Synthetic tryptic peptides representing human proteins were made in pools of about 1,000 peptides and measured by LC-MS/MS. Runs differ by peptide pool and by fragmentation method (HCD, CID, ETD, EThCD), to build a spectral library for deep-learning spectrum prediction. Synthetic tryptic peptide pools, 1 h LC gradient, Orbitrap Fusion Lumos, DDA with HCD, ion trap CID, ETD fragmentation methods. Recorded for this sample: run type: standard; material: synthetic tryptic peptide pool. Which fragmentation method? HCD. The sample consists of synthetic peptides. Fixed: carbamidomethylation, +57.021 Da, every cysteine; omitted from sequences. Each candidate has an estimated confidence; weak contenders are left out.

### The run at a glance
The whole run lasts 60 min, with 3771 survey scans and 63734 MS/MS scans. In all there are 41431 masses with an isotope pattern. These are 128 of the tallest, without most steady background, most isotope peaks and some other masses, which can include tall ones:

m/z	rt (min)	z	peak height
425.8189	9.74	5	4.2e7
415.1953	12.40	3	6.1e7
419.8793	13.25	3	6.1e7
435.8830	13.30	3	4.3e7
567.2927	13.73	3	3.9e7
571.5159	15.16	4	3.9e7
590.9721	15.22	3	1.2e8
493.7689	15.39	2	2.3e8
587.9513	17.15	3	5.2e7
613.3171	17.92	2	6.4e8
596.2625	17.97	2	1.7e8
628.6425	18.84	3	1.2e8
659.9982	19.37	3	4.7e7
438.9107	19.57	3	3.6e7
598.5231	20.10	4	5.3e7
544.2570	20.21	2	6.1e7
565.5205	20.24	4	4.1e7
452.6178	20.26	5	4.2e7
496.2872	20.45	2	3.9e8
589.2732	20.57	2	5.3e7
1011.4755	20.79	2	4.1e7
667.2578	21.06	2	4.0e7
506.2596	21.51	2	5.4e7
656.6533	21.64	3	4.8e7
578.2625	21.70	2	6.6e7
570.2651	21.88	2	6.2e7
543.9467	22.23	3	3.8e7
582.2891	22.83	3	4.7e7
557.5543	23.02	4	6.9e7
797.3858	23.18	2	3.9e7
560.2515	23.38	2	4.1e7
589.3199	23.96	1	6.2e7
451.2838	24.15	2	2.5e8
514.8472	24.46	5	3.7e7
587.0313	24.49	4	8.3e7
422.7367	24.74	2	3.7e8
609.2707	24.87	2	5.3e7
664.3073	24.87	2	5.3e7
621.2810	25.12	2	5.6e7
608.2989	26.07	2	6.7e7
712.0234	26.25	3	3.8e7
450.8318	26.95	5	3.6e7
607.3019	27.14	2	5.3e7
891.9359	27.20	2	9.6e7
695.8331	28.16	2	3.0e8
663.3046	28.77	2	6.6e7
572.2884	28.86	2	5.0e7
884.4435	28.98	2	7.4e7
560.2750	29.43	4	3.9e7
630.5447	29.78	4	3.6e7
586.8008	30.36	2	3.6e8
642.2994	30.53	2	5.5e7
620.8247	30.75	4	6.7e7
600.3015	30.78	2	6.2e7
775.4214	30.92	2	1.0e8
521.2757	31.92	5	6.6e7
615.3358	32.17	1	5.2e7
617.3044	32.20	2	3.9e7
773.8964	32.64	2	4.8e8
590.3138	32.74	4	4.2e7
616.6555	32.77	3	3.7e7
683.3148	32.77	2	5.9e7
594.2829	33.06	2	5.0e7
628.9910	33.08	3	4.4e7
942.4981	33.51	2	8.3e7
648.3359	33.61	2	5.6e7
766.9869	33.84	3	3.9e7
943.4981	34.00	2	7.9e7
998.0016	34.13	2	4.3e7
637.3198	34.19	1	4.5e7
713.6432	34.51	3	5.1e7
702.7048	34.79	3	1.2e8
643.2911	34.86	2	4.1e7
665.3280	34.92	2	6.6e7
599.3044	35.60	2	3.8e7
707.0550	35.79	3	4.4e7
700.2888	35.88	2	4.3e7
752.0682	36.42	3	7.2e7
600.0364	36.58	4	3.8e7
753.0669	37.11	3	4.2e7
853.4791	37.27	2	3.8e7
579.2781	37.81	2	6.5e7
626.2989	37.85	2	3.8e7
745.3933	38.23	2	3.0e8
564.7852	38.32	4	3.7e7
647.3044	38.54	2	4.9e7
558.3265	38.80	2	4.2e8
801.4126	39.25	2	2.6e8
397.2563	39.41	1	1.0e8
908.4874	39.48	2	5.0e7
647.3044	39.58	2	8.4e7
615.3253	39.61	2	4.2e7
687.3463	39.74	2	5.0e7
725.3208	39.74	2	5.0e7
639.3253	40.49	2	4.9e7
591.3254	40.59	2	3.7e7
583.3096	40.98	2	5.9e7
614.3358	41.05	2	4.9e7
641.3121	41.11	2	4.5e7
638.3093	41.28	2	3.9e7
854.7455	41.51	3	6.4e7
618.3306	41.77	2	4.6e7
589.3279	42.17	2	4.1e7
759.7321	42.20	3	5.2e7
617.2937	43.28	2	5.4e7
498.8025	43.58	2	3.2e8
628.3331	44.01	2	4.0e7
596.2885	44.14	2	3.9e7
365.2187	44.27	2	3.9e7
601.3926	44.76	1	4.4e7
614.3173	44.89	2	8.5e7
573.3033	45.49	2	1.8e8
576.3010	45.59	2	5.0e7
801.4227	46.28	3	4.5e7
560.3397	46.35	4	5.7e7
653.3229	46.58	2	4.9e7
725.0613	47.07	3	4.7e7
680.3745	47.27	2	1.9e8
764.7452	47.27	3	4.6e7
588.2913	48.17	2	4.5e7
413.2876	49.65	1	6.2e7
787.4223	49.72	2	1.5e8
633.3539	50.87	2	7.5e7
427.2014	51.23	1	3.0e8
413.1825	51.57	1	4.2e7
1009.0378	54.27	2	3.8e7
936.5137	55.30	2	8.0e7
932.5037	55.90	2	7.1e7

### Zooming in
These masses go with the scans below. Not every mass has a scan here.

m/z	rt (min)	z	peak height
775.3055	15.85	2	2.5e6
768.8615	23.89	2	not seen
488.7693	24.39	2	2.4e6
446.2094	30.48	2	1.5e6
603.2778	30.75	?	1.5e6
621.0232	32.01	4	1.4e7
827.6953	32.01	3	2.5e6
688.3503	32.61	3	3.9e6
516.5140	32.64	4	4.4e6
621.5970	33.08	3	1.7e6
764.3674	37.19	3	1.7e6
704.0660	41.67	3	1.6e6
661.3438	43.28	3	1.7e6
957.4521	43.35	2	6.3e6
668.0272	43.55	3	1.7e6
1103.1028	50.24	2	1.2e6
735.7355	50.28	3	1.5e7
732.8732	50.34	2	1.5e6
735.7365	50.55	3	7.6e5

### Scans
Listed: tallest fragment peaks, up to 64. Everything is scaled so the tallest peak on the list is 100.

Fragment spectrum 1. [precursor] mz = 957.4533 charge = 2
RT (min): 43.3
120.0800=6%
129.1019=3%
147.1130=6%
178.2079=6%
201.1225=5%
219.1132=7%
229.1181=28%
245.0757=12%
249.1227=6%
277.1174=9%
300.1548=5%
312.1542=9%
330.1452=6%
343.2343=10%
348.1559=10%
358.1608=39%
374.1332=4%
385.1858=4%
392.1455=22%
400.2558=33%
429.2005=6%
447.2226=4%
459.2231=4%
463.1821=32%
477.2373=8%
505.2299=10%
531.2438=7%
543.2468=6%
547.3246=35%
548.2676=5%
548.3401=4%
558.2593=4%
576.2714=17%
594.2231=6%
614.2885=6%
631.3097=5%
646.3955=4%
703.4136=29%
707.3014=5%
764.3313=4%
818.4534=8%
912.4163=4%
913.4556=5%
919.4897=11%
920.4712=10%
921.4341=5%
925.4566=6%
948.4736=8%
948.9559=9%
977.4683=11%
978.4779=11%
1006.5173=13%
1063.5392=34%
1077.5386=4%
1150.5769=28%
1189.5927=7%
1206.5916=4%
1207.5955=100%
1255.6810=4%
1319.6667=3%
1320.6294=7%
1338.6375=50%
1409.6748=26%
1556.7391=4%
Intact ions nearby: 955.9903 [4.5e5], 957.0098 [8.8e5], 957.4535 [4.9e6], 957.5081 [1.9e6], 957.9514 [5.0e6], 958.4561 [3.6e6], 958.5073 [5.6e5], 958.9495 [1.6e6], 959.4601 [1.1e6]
Match: LDEFAMGSGSTDGVFGPVK
Probability: 99%
Peaks accounted for: 147.1130 = y(1); 343.2343 = y(3); 400.2558 = y(4); 547.3246 = y(5); 646.3955 = y(6); 703.4136 = y(7); 919.4897 = y(9); 1006.5173 = y(10); 1063.5392 = y(11); 1150.5769 = y(12); 1207.5955 = y(13); 1338.6375 = y(14); 1409.6748 = y(15); 1556.7391 = y(16); 229.1181 = b(2); 358.1608 = b(3); 505.2299 = b(4); 576.2714 = b(5); 707.3014 = b(6); 764.3313 = b(7); 129.1019 = y(1)-H2O; 1189.5927 = y(13)-H2O; 1320.6294 = y(14)-H2O; 558.2593 = b(5)-H2O; 201.1225 = a(2); 477.2373 = a(4); 548.2676 = a(5); 219.1132 = FA internal; 245.0757 = DE internal; 249.1227 = EF-CO internal; 277.1174 = EF internal; 330.1452 = EFA-H2O internal; 348.1559 = EFA internal; 374.1332 = DEF-H2O internal; 392.1455 = DEF internal; 463.1821 = DEFA internal; 120.0800 = imm. F

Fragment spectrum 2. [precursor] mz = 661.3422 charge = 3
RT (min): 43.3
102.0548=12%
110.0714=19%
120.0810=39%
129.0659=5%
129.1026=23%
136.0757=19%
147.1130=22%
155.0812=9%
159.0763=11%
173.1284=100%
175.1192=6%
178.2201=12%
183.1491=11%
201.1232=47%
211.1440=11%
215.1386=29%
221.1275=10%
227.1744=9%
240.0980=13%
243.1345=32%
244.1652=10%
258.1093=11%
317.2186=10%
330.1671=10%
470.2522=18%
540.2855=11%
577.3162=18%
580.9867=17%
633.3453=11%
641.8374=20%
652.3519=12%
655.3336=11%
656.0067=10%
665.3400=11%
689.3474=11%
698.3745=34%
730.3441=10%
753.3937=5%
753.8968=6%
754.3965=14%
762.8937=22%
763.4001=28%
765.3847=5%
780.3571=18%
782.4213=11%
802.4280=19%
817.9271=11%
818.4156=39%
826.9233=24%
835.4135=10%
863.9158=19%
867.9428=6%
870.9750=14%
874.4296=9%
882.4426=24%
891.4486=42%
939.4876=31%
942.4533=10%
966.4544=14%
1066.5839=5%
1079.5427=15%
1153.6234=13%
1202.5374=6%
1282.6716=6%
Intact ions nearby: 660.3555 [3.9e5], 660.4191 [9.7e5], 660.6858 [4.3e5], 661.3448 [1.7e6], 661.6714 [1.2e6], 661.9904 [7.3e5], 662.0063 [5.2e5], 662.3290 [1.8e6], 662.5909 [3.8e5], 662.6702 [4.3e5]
Match: SLEQELETIHLENEGLK
Probability: 99%
Peaks accounted for: 147.1130 = y(1); 317.2186 = y(3); 689.3474 = y(6); 802.4280 = y(7); 939.4876 = y(8); 470.2522 = y(8)²⁺; 1153.6234 = y(10); 577.3162 = y(10)²⁺; 1282.6716 = y(11); 641.8374 = y(11)²⁺; 698.3745 = y(12)²⁺; 762.8937 = y(13)²⁺; 826.9233 = y(14)²⁺; 891.4486 = y(15)²⁺; 201.1232 = b(2); 330.1671 = b(3); 129.1026 = y(1)-H2O; 753.8968 = y(13)-H2O²⁺; 754.3965 = y(13)-NH3²⁺; 817.9271 = y(14)-H2O²⁺; 818.4156 = y(14)-NH3²⁺; 882.4426 = y(15)-H2O²⁺; 173.1284 = a(2); 655.3336 = parent-H2O³⁺; 215.1386 = TI internal; 240.0980 = EQ-H2O internal; 243.1345 = LE internal; 258.1093 = EQ internal; 102.0548 = imm. E; 110.0714 = imm. H; 763.4001 = y(13)²⁺ 13C

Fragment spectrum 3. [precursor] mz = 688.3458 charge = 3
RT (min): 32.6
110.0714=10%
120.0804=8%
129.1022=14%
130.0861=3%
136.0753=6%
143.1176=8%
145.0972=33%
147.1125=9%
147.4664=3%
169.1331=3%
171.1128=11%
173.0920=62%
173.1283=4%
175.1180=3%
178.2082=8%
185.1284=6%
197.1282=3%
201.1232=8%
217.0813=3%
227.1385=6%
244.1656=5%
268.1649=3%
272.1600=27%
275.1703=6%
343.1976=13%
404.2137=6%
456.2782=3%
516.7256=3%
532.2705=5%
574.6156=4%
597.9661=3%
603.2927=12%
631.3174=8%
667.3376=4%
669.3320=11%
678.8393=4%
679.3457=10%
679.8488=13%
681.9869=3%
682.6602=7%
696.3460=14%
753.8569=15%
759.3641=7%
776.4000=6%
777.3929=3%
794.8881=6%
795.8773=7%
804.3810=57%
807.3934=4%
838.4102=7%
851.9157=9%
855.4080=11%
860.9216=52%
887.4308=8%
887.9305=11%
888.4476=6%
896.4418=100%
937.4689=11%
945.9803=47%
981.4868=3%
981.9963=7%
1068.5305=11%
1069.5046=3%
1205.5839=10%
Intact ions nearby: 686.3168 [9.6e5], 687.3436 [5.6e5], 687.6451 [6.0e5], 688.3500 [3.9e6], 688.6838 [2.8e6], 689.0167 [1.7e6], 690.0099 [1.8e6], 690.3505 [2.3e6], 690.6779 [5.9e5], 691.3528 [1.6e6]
Match: TAVALTDSVHNVWHQEAGK
Probability: 90%
Peaks accounted for: 147.1125 = y(1); 275.1703 = y(3); 404.2137 = y(4); 532.2705 = y(5); 669.3320 = y(6); 855.4080 = y(7); 1068.5305 = y(9); 1205.5839 = y(10); 603.2927 = y(10)²⁺; 696.3460 = y(12)²⁺; 753.8569 = y(13)²⁺; 804.3810 = y(14)²⁺; 860.9216 = y(15)²⁺; 896.4418 = y(16)²⁺; 597.9661 = y(16)³⁺; 945.9803 = y(17)²⁺; 981.4868 = y(18)²⁺; 173.0920 = b(2); 272.1600 = b(3); 343.1976 = b(4); 456.2782 = b(5); 129.1022 = y(1)-H2O; 130.0861 = y(1)-NH3; 795.8773 = y(14)-NH3²⁺; 851.9157 = y(15)-H2O²⁺; 887.4308 = y(16)-H2O²⁺; 887.9305 = y(16)-NH3²⁺; 145.0972 = a(2); 244.1656 = a(3); 143.1176 = AV-CO internal; 171.1128 = AV internal; 185.1284 = AL internal; 217.0813 = TD internal; 110.0714 = imm. H; 981.9963 = y(18)²⁺ 13C

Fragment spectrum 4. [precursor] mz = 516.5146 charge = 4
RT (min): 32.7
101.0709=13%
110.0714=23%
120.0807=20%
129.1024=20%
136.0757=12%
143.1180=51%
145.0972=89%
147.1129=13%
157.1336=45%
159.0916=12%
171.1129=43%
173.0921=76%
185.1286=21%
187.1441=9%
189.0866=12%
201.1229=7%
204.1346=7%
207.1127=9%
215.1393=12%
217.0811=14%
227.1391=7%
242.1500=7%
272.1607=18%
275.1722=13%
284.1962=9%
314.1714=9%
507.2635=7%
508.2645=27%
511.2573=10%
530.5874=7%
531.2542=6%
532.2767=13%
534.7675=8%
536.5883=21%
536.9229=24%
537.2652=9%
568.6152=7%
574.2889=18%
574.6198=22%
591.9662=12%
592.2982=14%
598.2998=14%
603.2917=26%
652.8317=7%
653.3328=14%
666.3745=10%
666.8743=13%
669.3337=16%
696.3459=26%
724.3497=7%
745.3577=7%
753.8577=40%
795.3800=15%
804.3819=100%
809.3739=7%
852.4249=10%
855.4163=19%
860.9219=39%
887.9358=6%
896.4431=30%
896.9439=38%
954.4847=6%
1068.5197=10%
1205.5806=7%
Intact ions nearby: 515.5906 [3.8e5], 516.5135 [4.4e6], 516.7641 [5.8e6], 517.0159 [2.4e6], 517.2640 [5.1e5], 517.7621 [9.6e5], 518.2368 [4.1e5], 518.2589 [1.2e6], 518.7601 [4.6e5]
Same neutral mass as scan 3, in a different charge state and at about the same time. Shared peaks include scan 3's y(9), y(10), y(10)²⁺, y(12)²⁺, y(13)²⁺, y(14)²⁺, y(15)²⁺ and y(16)²⁺.
Match: TAVALTDSVHNVWHQEAGK
Probability: 99%
Peaks accounted for: 147.1129 = y(1); 204.1346 = y(2); 275.1722 = y(3); 532.2767 = y(5); 669.3337 = y(6); 855.4163 = y(7); 954.4847 = y(8); 1068.5197 = y(9); 534.7675 = y(9)²⁺; 1205.5806 = y(10); 603.2917 = y(10)²⁺; 652.8317 = y(11)²⁺; 696.3459 = y(12)²⁺; 753.8577 = y(13)²⁺; 804.3819 = y(14)²⁺; 536.5883 = y(14)³⁺; 860.9219 = y(15)²⁺; 574.2889 = y(15)³⁺; 896.4431 = y(16)²⁺; 173.0921 = b(2); 272.1607 = b(3); 511.2573 = b(14)³⁺; 129.1024 = y(1)-H2O; 745.3577 = y(13)-NH3²⁺; 795.3800 = y(14)-H2O²⁺; 852.4249 = y(15)-NH3²⁺; 887.9358 = y(16)-NH3²⁺; 145.0972 = a(2); 143.1180 = AV-CO internal; 157.1336 = AL-CO internal; 171.1129 = AV internal; 185.1286 = AL internal; 187.1441 = LT-CO internal; 189.0866 = TD-CO internal; 215.1393 = LT internal; 217.0811 = TD internal; 242.1500 = AVA internal; 284.1962 = VAL internal; 537.2652 = HNVW internal; 101.0709 = imm. Q; 110.0714 = imm. H; 159.0916 = imm. W; 536.9229 = y(14)³⁺ 13C; 574.6198 = y(15)³⁺ 13C; 896.9439 = y(16)²⁺ 13C

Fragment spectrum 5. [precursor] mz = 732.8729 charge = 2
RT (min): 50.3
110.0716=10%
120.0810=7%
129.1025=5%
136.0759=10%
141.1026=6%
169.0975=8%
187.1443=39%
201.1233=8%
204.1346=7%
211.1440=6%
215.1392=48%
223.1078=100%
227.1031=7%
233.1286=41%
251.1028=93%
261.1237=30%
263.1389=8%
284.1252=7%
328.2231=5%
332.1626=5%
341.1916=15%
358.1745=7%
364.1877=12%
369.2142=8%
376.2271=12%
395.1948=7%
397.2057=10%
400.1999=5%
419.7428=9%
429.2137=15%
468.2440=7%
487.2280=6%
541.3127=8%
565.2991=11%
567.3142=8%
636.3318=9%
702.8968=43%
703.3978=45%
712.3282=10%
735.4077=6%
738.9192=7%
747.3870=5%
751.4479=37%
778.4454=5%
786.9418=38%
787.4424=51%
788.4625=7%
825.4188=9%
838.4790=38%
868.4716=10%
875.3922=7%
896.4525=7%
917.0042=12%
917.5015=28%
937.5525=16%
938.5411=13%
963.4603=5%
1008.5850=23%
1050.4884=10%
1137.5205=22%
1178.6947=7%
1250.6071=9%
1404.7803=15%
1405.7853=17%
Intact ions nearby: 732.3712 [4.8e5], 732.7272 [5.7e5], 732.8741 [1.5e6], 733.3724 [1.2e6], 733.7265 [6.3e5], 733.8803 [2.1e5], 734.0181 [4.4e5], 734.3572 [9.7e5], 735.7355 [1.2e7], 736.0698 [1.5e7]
Match: TLISSTDFLSHPF
Probability: 98%
Peaks accounted for: 263.1389 = y(2); 400.1999 = y(3); 487.2280 = y(4); 747.3870 = y(6); 963.4603 = y(8); 1050.4884 = y(9); 1137.5205 = y(10); 1250.6071 = y(11); 215.1392 = b(2); 328.2231 = b(3); 187.1443 = a(2); 110.0716 = imm. H; 120.0810 = imm. F

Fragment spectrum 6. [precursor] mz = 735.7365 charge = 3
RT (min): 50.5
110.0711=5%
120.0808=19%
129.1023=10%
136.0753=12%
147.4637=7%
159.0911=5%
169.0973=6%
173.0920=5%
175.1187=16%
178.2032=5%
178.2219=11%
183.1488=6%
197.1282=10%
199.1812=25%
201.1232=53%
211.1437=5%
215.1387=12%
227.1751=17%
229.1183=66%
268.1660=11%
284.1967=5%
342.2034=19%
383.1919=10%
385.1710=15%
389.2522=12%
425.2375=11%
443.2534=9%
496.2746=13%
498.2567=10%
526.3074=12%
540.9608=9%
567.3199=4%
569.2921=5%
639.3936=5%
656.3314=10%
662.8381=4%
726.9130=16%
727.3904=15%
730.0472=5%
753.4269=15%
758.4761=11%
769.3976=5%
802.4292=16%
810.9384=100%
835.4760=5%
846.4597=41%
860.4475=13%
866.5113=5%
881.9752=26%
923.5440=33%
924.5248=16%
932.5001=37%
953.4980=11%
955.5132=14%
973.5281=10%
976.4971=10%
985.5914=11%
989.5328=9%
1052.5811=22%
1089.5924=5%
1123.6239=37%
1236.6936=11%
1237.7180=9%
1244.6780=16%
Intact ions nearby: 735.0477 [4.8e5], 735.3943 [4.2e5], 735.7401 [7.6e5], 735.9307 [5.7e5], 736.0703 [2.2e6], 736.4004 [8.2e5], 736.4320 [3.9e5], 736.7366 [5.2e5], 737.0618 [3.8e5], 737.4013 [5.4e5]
Match: DLLTAAPASEIAEGLNLHTIR
Probability: 99%
Peaks accounted for: 175.1187 = y(1); 389.2522 = y(3); 526.3074 = y(4); 639.3936 = y(5); 866.5113 = y(7); 923.5440 = y(8); 1052.5811 = y(9); 1123.6239 = y(10); 1236.6936 = y(11); 810.9384 = y(15)²⁺; 846.4597 = y(16)²⁺; 881.9752 = y(17)²⁺; 932.5001 = y(18)²⁺; 229.1183 = b(2); 342.2034 = b(3); 443.2534 = b(4); 753.4269 = b(8); 802.4292 = y(15)-NH3²⁺; 425.2375 = b(4)-H2O; 496.2746 = b(5)-H2O; 567.3199 = b(6)-H2O; 201.1232 = a(2); 730.0472 = parent-NH3³⁺; 169.0973 = AP internal; 173.0920 = TA internal; 197.1282 = LT-H2O internal; 199.1812 = LL-CO internal; 215.1387 = LT internal; 227.1751 = LL internal; 385.1710 = PASE internal; 498.2567 = PASEI internal; 569.2921 = PASEIA internal; 110.0711 = imm. H

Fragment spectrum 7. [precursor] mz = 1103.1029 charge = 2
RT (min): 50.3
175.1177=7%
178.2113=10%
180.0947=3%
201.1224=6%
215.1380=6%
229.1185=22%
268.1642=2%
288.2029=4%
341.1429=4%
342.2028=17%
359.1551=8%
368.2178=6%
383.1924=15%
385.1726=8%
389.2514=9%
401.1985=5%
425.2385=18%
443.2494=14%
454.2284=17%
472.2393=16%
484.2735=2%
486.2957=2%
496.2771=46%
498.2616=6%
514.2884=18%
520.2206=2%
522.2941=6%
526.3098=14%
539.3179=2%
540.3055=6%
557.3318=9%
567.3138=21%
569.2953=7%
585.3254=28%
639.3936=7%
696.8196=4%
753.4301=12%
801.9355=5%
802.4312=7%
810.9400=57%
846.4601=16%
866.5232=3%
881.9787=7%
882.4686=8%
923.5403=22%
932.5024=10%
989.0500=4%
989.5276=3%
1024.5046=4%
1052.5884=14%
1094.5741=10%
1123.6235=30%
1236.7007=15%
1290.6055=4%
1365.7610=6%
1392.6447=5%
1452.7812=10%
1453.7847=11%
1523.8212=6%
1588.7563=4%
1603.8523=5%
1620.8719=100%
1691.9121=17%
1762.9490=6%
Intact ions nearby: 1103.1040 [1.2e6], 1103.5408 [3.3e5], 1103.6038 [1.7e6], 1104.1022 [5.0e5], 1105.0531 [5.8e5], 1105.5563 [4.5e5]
The same neutral mass as scan 6, at another charge and at about the same time. Shared peaks include scan 6's y(8), y(9), y(10), y(11), y(15)²⁺, y(16)²⁺, y(17)²⁺ and y(18)²⁺.
Match: DLLTAAPASEIAEGLNLHTIR
Probability: 99%
Peaks accounted for: 175.1177 = y(1); 288.2029 = y(2); 389.2514 = y(3); 526.3098 = y(4); 639.3936 = y(5); 866.5232 = y(7); 923.5403 = y(8); 1052.5884 = y(9); 1123.6235 = y(10); 1236.7007 = y(11); 1365.7610 = y(12); 1523.8212 = y(14); 1620.8719 = y(15); 810.9400 = y(15)²⁺; 1691.9121 = y(16); 846.4601 = y(16)²⁺; 1762.9490 = y(17); 881.9787 = y(17)²⁺; 932.5024 = y(18)²⁺; 989.0500 = y(19)²⁺; 229.1185 = b(2); 342.2028 = b(3); 443.2494 = b(4); 514.2884 = b(5); 585.3254 = b(6); 1603.8523 = y(15)-NH3; 801.9355 = y(15)-H2O²⁺; 802.4312 = y(15)-NH3²⁺; 425.2385 = b(4)-H2O; 496.2771 = b(5)-H2O; 567.3138 = b(6)-H2O; 201.1224 = a(2); 486.2957 = a(5); 557.3318 = a(6); 215.1380 = LT internal; 385.1726 = PASE internal; 401.1985 = ASEI internal; 498.2616 = PASEI internal; 569.2953 = PASEIA internal; 882.4686 = y(17)²⁺ 13C

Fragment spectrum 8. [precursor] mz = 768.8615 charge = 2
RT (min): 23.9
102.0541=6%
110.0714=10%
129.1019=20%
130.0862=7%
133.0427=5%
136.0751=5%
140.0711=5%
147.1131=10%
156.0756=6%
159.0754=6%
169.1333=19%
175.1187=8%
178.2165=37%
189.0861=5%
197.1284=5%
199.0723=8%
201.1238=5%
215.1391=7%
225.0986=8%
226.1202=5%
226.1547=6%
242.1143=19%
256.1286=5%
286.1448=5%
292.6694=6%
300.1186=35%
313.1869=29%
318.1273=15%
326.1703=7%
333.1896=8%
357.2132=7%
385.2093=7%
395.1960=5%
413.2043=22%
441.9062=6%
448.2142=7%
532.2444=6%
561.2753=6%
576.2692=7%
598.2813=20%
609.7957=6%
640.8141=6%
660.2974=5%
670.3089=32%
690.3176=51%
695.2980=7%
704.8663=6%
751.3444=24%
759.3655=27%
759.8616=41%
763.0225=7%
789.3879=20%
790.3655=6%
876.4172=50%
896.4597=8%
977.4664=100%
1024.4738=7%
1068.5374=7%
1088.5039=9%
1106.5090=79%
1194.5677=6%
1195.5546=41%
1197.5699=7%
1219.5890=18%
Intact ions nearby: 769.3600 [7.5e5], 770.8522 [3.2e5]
Match: ESTLETSVNQDTGR
Probability: 99%
Peaks accounted for: 175.1187 = y(1); 333.1896 = y(3); 448.2142 = y(4); 576.2692 = y(5); 690.3176 = y(6); 789.3879 = y(7); 395.1960 = y(7)²⁺; 876.4172 = y(8); 977.4664 = y(9); 1106.5090 = y(10); 1219.5890 = y(11); 318.1273 = b(3); 1088.5039 = y(10)-H2O; 199.0723 = b(2)-H2O; 300.1186 = b(3)-H2O; 413.2043 = b(4)-H2O; 102.0541 = a(1); 189.0861 = a(2); 759.8616 = parent-H2O²⁺; 159.0754 = TG internal; 197.1284 = TL-H2O internal; 215.1391 = TL internal

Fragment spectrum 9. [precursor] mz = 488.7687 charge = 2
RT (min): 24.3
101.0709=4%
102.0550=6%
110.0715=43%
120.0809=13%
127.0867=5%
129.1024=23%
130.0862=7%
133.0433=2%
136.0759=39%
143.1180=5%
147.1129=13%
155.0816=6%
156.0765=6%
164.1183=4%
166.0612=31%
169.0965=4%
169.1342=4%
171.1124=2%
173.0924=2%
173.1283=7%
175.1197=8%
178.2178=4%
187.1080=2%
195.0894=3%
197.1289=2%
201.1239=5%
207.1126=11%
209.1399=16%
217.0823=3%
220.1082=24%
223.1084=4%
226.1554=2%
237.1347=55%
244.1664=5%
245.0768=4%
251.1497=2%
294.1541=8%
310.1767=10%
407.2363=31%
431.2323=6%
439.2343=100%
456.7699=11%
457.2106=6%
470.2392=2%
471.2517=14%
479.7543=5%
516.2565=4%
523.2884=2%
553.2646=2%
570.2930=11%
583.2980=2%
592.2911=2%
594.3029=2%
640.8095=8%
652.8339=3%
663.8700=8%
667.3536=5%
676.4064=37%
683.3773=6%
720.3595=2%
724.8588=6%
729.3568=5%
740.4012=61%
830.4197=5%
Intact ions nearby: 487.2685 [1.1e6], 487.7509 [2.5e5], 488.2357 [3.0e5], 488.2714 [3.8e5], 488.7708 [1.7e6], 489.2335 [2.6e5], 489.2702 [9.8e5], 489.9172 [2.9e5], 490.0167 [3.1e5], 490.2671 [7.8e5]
Match: VHGILM[Oxidation]YK
Probability: 99%
Peaks accounted for: 147.1129 = y(1); 310.1767 = y(2); 457.2106 = y(3); 570.2930 = y(4); 683.3773 = y(5); 740.4012 = y(6); 439.2343 = y(7)²⁺; 237.1347 = b(2); 294.1541 = b(3); 407.2363 = b(4); 667.3536 = b(6); 830.4197 = b(7); 129.1024 = y(1)-H2O; 130.0862 = y(1)-NH3; 553.2646 = y(4)-NH3; 676.4064 = y(6)-CH4SO; 209.1399 = a(2); 456.7699 = parent-CH4SO²⁺; 479.7543 = parent-H2O²⁺; 143.1180 = GI-CO internal; 171.1124 = GI internal; 195.0894 = HG internal; 431.2323 = GILM[Oxidation] internal; 110.0715 = imm. H; 136.0759 = imm. Y

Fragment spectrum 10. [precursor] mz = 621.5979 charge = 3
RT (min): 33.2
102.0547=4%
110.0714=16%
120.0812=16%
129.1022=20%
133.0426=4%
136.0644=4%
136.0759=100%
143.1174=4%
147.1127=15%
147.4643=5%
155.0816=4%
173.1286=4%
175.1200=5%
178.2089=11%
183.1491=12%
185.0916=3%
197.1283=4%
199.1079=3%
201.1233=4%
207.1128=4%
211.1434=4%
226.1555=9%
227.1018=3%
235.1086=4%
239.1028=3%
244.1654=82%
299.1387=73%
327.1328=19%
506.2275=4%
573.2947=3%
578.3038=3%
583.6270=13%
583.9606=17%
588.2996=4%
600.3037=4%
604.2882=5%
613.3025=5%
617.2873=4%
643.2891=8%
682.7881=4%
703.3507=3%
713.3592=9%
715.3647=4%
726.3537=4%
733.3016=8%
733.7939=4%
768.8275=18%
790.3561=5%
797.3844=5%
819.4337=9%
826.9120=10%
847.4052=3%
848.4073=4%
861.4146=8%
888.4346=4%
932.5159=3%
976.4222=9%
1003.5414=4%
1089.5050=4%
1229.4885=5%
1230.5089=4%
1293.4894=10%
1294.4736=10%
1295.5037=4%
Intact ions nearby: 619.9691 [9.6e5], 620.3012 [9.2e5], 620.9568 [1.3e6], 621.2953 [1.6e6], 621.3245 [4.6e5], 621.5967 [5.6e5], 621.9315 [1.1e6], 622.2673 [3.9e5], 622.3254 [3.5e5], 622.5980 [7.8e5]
Match: YYATDCLDAFHM[Oxidation]DPK
Probability: 99%
Peaks accounted for: 147.1127 = y(1); 244.1654 = y(2); 506.2275 = y(4); 643.2891 = y(5); 790.3561 = y(6); 976.4222 = y(8); 1089.5050 = y(9); 682.7881 = y(11)²⁺; 733.3016 = y(12)²⁺; 768.8275 = y(13)²⁺; 327.1328 = b(2); 129.1022 = y(1)-H2O; 226.1555 = y(2)-H2O; 726.3537 = y(6)-CH4SO; 797.3844 = y(7)-CH4SO; 299.1387 = a(2); 207.1128 = YA-CO internal; 235.1086 = YA internal; 110.0714 = imm. H; 120.0812 = imm. F; 133.0426 = imm. C(cam); 136.0759 = imm. Y; 733.7939 = y(12)²⁺ 13C

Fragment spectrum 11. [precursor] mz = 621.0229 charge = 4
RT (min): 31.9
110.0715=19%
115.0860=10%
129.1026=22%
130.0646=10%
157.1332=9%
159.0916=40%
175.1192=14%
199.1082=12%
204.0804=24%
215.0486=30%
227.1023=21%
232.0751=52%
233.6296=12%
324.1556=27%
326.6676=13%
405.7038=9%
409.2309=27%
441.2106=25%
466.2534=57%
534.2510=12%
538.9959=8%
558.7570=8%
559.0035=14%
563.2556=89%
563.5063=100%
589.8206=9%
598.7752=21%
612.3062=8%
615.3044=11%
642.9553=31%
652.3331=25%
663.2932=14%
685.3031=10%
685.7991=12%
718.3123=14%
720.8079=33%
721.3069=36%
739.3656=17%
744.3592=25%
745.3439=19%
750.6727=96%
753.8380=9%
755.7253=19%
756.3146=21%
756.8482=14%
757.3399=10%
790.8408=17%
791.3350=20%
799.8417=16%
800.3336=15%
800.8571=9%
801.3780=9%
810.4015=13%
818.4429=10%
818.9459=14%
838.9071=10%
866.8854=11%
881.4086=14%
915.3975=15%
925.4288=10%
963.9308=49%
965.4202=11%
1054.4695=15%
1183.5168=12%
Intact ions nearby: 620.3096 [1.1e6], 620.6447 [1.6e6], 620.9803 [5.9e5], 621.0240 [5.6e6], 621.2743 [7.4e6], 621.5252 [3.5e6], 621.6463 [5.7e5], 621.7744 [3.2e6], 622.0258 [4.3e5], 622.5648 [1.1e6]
Match: ACPPEPPPEHWEEDASWGPHR
Probability: 99%
Peaks accounted for: 175.1192 = y(1); 409.2309 = y(3); 466.2534 = y(4); 233.6296 = y(4)²⁺; 652.3331 = y(5); 326.6676 = y(5)²⁺; 739.3656 = y(6); 810.4015 = y(7); 405.7038 = y(7)²⁺; 925.4288 = y(8); 1054.4695 = y(9); 1183.5168 = y(10); 685.3031 = y(11)²⁺; 753.8380 = y(12)²⁺; 866.8854 = y(14)²⁺; 963.9308 = y(16)²⁺; 642.9553 = y(16)³⁺; 538.9959 = y(18)⁴⁺; 750.6727 = y(19)³⁺; 563.2556 = y(19)⁴⁺; 232.0751 = b(2); 204.0804 = a(2); 199.1082 = PE-CO internal; 227.1023 = PE internal; 324.1556 = PPE internal; 110.0715 = imm. H; 159.0916 = imm. W; 563.5063 = y(19)⁴⁺ 13C; 685.7991 = y(11)²⁺ 13C

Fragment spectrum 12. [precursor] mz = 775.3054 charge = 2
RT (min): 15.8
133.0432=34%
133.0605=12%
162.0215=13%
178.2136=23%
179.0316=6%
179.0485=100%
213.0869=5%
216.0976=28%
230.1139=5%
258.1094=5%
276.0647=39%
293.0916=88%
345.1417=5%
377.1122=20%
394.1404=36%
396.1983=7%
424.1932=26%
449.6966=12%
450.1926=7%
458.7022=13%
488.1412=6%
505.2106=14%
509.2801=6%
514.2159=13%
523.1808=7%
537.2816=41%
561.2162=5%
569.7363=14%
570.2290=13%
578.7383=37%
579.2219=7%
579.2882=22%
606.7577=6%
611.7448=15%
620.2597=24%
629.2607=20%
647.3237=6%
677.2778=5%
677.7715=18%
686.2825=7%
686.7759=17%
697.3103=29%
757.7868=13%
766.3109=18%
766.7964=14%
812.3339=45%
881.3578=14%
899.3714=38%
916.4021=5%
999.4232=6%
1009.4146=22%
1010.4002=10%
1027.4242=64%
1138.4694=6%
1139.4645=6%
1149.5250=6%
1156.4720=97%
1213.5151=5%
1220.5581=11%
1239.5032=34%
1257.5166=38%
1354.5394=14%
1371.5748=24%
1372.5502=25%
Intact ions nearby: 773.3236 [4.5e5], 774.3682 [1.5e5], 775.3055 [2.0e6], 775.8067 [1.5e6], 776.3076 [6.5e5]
Match: SGAAHLCDSQETNC
Probability: 99%
Peaks accounted for: 179.0485 = y(1); 293.0916 = y(2); 394.1404 = y(3); 523.1808 = y(4); 216.0976 = b(3); 424.1932 = b(5); 537.2816 = b(6); 697.3103 = b(7); 812.3339 = b(8); 899.3714 = b(9); 450.1926 = b(9)²⁺; 1027.4242 = b(10); 514.2159 = b(10)²⁺; 1156.4720 = b(11); 578.7383 = b(11)²⁺; 1257.5166 = b(12); 629.2607 = b(12)²⁺; 1371.5748 = b(13); 686.2825 = b(13)²⁺; 276.0647 = y(2)-NH3; 377.1122 = y(3)-NH3; 881.3578 = b(9)-H2O; 1009.4146 = b(10)-H2O; 1010.4002 = b(10)-NH3; 505.2106 = b(10)-H2O²⁺; 1138.4694 = b(11)-H2O; 569.7363 = b(11)-H2O²⁺; 570.2290 = b(11)-NH3²⁺; 1239.5032 = b(12)-H2O; 620.2597 = b(12)-H2O²⁺; 1354.5394 = b(13)-NH3; 677.2778 = b(13)-H2O²⁺; 677.7715 = b(13)-NH3²⁺; 396.1983 = a(5); 509.2801 = a(6); 999.4232 = a(10); 766.7964 = parent-NH3²⁺; 230.1139 = QE-CO internal; 258.1094 = QE internal; 345.1417 = SQE internal; 133.0432 = imm. C(cam); 1139.4645 = b(11)-H2O 13C

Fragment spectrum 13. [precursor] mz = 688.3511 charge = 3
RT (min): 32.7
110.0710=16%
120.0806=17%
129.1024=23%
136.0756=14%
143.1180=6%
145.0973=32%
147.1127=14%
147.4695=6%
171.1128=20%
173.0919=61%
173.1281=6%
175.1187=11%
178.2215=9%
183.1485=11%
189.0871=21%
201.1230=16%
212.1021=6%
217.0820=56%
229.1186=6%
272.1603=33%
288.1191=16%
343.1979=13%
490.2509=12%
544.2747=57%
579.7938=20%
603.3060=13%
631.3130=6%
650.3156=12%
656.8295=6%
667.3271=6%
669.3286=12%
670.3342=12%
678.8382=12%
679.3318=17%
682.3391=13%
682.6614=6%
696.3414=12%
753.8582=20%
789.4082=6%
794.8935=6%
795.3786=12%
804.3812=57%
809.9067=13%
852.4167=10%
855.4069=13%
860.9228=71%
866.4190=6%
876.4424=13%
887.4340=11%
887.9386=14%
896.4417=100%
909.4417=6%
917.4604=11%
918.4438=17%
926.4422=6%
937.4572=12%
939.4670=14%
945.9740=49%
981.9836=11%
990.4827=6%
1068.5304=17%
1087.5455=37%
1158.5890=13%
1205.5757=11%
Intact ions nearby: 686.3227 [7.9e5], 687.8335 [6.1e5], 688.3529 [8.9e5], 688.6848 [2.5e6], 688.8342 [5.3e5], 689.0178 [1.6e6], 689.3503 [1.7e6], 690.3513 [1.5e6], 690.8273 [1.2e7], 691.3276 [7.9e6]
Same neutral mass as scan 4, at another charge and at about the same time. Recurring here: that scan's y(7), y(9), y(10), y(12)²⁺, y(13)²⁺, y(14)²⁺, y(15)²⁺ and y(16)²⁺.
Match: TAVALTDSVHNVWHQEAGK
Probability: 99%
Peaks accounted for: 147.1127 = y(1); 669.3286 = y(6); 855.4069 = y(7); 1068.5304 = y(9); 1205.5757 = y(10); 696.3414 = y(12)²⁺; 753.8582 = y(13)²⁺; 804.3812 = y(14)²⁺; 860.9228 = y(15)²⁺; 896.4417 = y(16)²⁺; 945.9740 = y(17)²⁺; 173.0919 = b(2); 272.1603 = b(3); 343.1979 = b(4); 129.1024 = y(1)-H2O; 937.4572 = y(8)-NH3; 795.3786 = y(14)-H2O²⁺; 852.4167 = y(15)-NH3²⁺; 887.4340 = y(16)-H2O²⁺; 145.0973 = a(2); 682.3391 = parent-H2O³⁺; 143.1180 = AV-CO internal; 171.1128 = AV internal; 189.0871 = TD-CO internal; 217.0820 = TD internal; 110.0710 = imm. H; 887.9386 = y(16)-H2O²⁺ 13C

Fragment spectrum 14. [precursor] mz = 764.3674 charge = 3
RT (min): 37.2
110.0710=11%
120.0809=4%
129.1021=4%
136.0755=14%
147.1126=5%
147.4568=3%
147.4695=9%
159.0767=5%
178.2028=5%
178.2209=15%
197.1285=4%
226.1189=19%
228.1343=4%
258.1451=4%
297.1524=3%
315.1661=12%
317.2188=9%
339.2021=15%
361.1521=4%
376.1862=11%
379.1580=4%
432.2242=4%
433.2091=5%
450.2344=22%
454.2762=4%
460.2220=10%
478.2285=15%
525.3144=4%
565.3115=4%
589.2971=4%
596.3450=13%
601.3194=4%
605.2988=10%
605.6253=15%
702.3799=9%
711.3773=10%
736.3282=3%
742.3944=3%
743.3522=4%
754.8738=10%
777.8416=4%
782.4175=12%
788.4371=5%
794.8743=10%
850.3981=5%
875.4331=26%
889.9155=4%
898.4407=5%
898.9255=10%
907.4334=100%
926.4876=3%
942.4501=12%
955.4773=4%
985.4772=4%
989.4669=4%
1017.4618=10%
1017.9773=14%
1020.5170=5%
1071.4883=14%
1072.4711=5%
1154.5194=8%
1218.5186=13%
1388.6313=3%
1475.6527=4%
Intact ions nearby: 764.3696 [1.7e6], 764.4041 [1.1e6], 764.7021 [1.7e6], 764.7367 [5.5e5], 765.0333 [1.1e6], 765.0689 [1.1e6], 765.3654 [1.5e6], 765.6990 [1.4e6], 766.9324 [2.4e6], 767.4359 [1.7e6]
Match: TGVGYPQLSAVM[Oxidation]ECADAAHGLK
Probability: 99%
Peaks accounted for: 147.1126 = y(1); 317.2188 = y(3); 454.2762 = y(4); 525.3144 = y(5); 596.3450 = y(6); 711.3773 = y(7); 782.4175 = y(8); 942.4501 = y(9); 1071.4883 = y(10); 1218.5186 = y(11); 1388.6313 = y(13); 1475.6527 = y(14); 794.8743 = y(15)²⁺; 907.4334 = y(17)²⁺; 1017.4618 = y(19)²⁺; 159.0767 = b(2); 258.1451 = b(3); 315.1661 = b(4); 478.2285 = b(5); 129.1021 = y(1)-H2O; 1154.5194 = y(11)-CH4SO; 850.3981 = y(16)-NH3²⁺; 875.4331 = y(17)-CH4SO²⁺; 898.9255 = y(17)-NH3²⁺; 985.4772 = y(19)-CH4SO²⁺; 297.1524 = b(4)-H2O; 460.2220 = b(5)-H2O; 450.2344 = a(5); 226.1189 = PQ internal; 339.2021 = PQL internal; 110.0710 = imm. H; 136.0755 = imm. Y; 1017.9773 = y(19)²⁺ 13C
Likely also present: VAGHPNIVINNAAGNFISPTER, charge 3, m/z 764.40; its peaks: 228.1343 = b(3); 589.2971 = y(5); 702.3799 = y(6); 788.4371 = b(8); 1020.5170 = y(9)

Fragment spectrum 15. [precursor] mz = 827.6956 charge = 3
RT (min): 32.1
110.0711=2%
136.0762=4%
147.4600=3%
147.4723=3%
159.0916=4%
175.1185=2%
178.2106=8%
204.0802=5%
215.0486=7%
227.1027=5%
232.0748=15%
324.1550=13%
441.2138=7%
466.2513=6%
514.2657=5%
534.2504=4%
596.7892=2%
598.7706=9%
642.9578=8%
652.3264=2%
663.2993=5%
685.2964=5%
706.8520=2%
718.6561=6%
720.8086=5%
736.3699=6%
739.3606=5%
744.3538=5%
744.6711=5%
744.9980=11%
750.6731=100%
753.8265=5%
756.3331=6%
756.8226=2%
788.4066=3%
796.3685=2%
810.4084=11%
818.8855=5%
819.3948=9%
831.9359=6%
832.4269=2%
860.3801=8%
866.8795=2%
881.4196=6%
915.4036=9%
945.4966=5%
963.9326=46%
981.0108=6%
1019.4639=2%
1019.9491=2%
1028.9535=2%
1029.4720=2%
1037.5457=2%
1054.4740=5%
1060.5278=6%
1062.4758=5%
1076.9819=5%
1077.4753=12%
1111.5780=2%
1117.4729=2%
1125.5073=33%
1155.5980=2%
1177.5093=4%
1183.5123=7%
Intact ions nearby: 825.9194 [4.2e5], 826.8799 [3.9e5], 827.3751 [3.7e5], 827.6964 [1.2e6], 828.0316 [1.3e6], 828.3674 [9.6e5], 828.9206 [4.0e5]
The same neutral mass as scan 11, in a different charge state and at about the same time. Shared peaks include scan 11's y(7), y(9), y(10), y(11)²⁺, y(12)²⁺, y(14)²⁺, y(16)²⁺ and y(19)³⁺.
Match: ACPPEPPPEHWEEDASWGPHR
Probability: 99%
Peaks accounted for: 175.1185 = y(1); 466.2513 = y(4); 652.3264 = y(5); 739.3606 = y(6); 810.4084 = y(7); 1054.4740 = y(9); 1183.5123 = y(10); 685.2964 = y(11)²⁺; 753.8265 = y(12)²⁺; 866.8795 = y(14)²⁺; 963.9326 = y(16)²⁺; 1076.9819 = y(18)²⁺; 1125.5073 = y(19)²⁺; 750.6731 = y(19)³⁺; 232.0748 = b(2); 1019.4639 = y(17)-H2O²⁺; 1019.9491 = y(17)-NH3²⁺; 204.0802 = a(2); 324.1550 = PPE internal; 744.3538 = PPPEHW internal; 110.0711 = imm. H; 159.0916 = imm. W; 1077.4753 = y(18)²⁺ 13C

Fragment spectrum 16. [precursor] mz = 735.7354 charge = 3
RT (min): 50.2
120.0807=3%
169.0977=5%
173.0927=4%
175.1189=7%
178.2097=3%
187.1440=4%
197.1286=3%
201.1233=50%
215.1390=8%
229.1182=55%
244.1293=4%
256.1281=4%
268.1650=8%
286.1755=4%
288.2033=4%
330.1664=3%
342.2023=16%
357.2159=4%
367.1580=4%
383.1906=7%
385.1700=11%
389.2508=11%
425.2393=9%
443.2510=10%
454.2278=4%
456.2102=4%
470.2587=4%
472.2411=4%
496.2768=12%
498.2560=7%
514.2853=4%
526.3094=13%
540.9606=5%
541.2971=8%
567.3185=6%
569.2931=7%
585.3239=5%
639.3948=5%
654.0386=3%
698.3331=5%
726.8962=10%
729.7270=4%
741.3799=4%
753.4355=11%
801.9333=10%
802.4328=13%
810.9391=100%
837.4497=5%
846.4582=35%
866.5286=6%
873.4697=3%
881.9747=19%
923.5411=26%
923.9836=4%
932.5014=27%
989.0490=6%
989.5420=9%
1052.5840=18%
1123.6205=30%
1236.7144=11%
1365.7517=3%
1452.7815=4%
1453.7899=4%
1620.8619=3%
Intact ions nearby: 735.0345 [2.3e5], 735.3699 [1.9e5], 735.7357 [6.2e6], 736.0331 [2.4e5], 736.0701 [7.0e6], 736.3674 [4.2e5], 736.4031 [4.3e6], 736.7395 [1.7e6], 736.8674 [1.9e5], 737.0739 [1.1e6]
Same precursor as scan 6 and at about the same time. Recurring here: scan 6's y(8), y(9), y(10), y(11), y(15)²⁺, y(16)²⁺, y(17)²⁺ and y(18)²⁺.
Match: DLLTAAPASEIAEGLNLHTIR
Probability: 99%
Peaks accounted for: 175.1189 = y(1); 288.2033 = y(2); 389.2508 = y(3); 526.3094 = y(4); 639.3948 = y(5); 866.5286 = y(7); 923.5411 = y(8); 1052.5840 = y(9); 1123.6205 = y(10); 1236.7144 = y(11); 1365.7517 = y(12); 726.8962 = y(13)²⁺; 1620.8619 = y(15); 810.9391 = y(15)²⁺; 846.4582 = y(16)²⁺; 881.9747 = y(17)²⁺; 932.5014 = y(18)²⁺; 989.0490 = y(19)²⁺; 229.1182 = b(2); 342.2023 = b(3); 443.2510 = b(4); 514.2853 = b(5); 585.3239 = b(6); 801.9333 = y(15)-H2O²⁺; 802.4328 = y(15)-NH3²⁺; 837.4497 = y(16)-H2O²⁺; 873.4697 = y(17)-NH3²⁺; 923.9836 = y(18)-NH3²⁺; 425.2393 = b(4)-H2O; 496.2768 = b(5)-H2O; 567.3185 = b(6)-H2O; 201.1233 = a(2); 729.7270 = parent-H2O³⁺; 169.0977 = AP internal; 173.0927 = TA internal; 187.1440 = LT-CO internal; 197.1286 = LT-H2O internal; 215.1390 = LT internal; 244.1293 = TAA internal; 256.1281 = PAS internal; 268.1650 = LTA-H2O internal; 286.1755 = LTA internal; 330.1664 = SEI internal; 357.2159 = LTAA internal; 385.1700 = PASE internal; 498.2560 = PASEI internal; 569.2931 = PASEIA internal; 989.5420 = y(19)²⁺ 13C

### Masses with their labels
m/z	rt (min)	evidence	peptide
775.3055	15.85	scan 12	SGAAHLCDSQETNC
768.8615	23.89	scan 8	ESTLETSVNQDTGR
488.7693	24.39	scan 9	VHGILM[Oxidation]YK
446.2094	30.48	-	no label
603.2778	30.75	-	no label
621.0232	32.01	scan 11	ACPPEPPPEHWEEDASWGPHR
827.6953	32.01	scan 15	ACPPEPPPEHWEEDASWGPHR
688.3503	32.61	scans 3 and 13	TAVALTDSVHNVWHQEAGK
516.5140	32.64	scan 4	TAVALTDSVHNVWHQEAGK
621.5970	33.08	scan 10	YYATDCLDAFHM[Oxidation]DPK
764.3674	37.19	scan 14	TGVGYPQLSAVM[Oxidation]ECADAAHGLK
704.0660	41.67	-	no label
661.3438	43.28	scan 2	SLEQELETIHLENEGLK
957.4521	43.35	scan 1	LDEFAMGSGSTDGVFGPVK
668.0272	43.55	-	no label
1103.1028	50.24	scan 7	DLLTAAPASEIAEGLNLHTIR
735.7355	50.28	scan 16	DLLTAAPASEIAEGLNLHTIR
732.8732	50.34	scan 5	TLISSTDFLSHPF
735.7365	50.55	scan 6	DLLTAAPASEIAEGLNLHTIR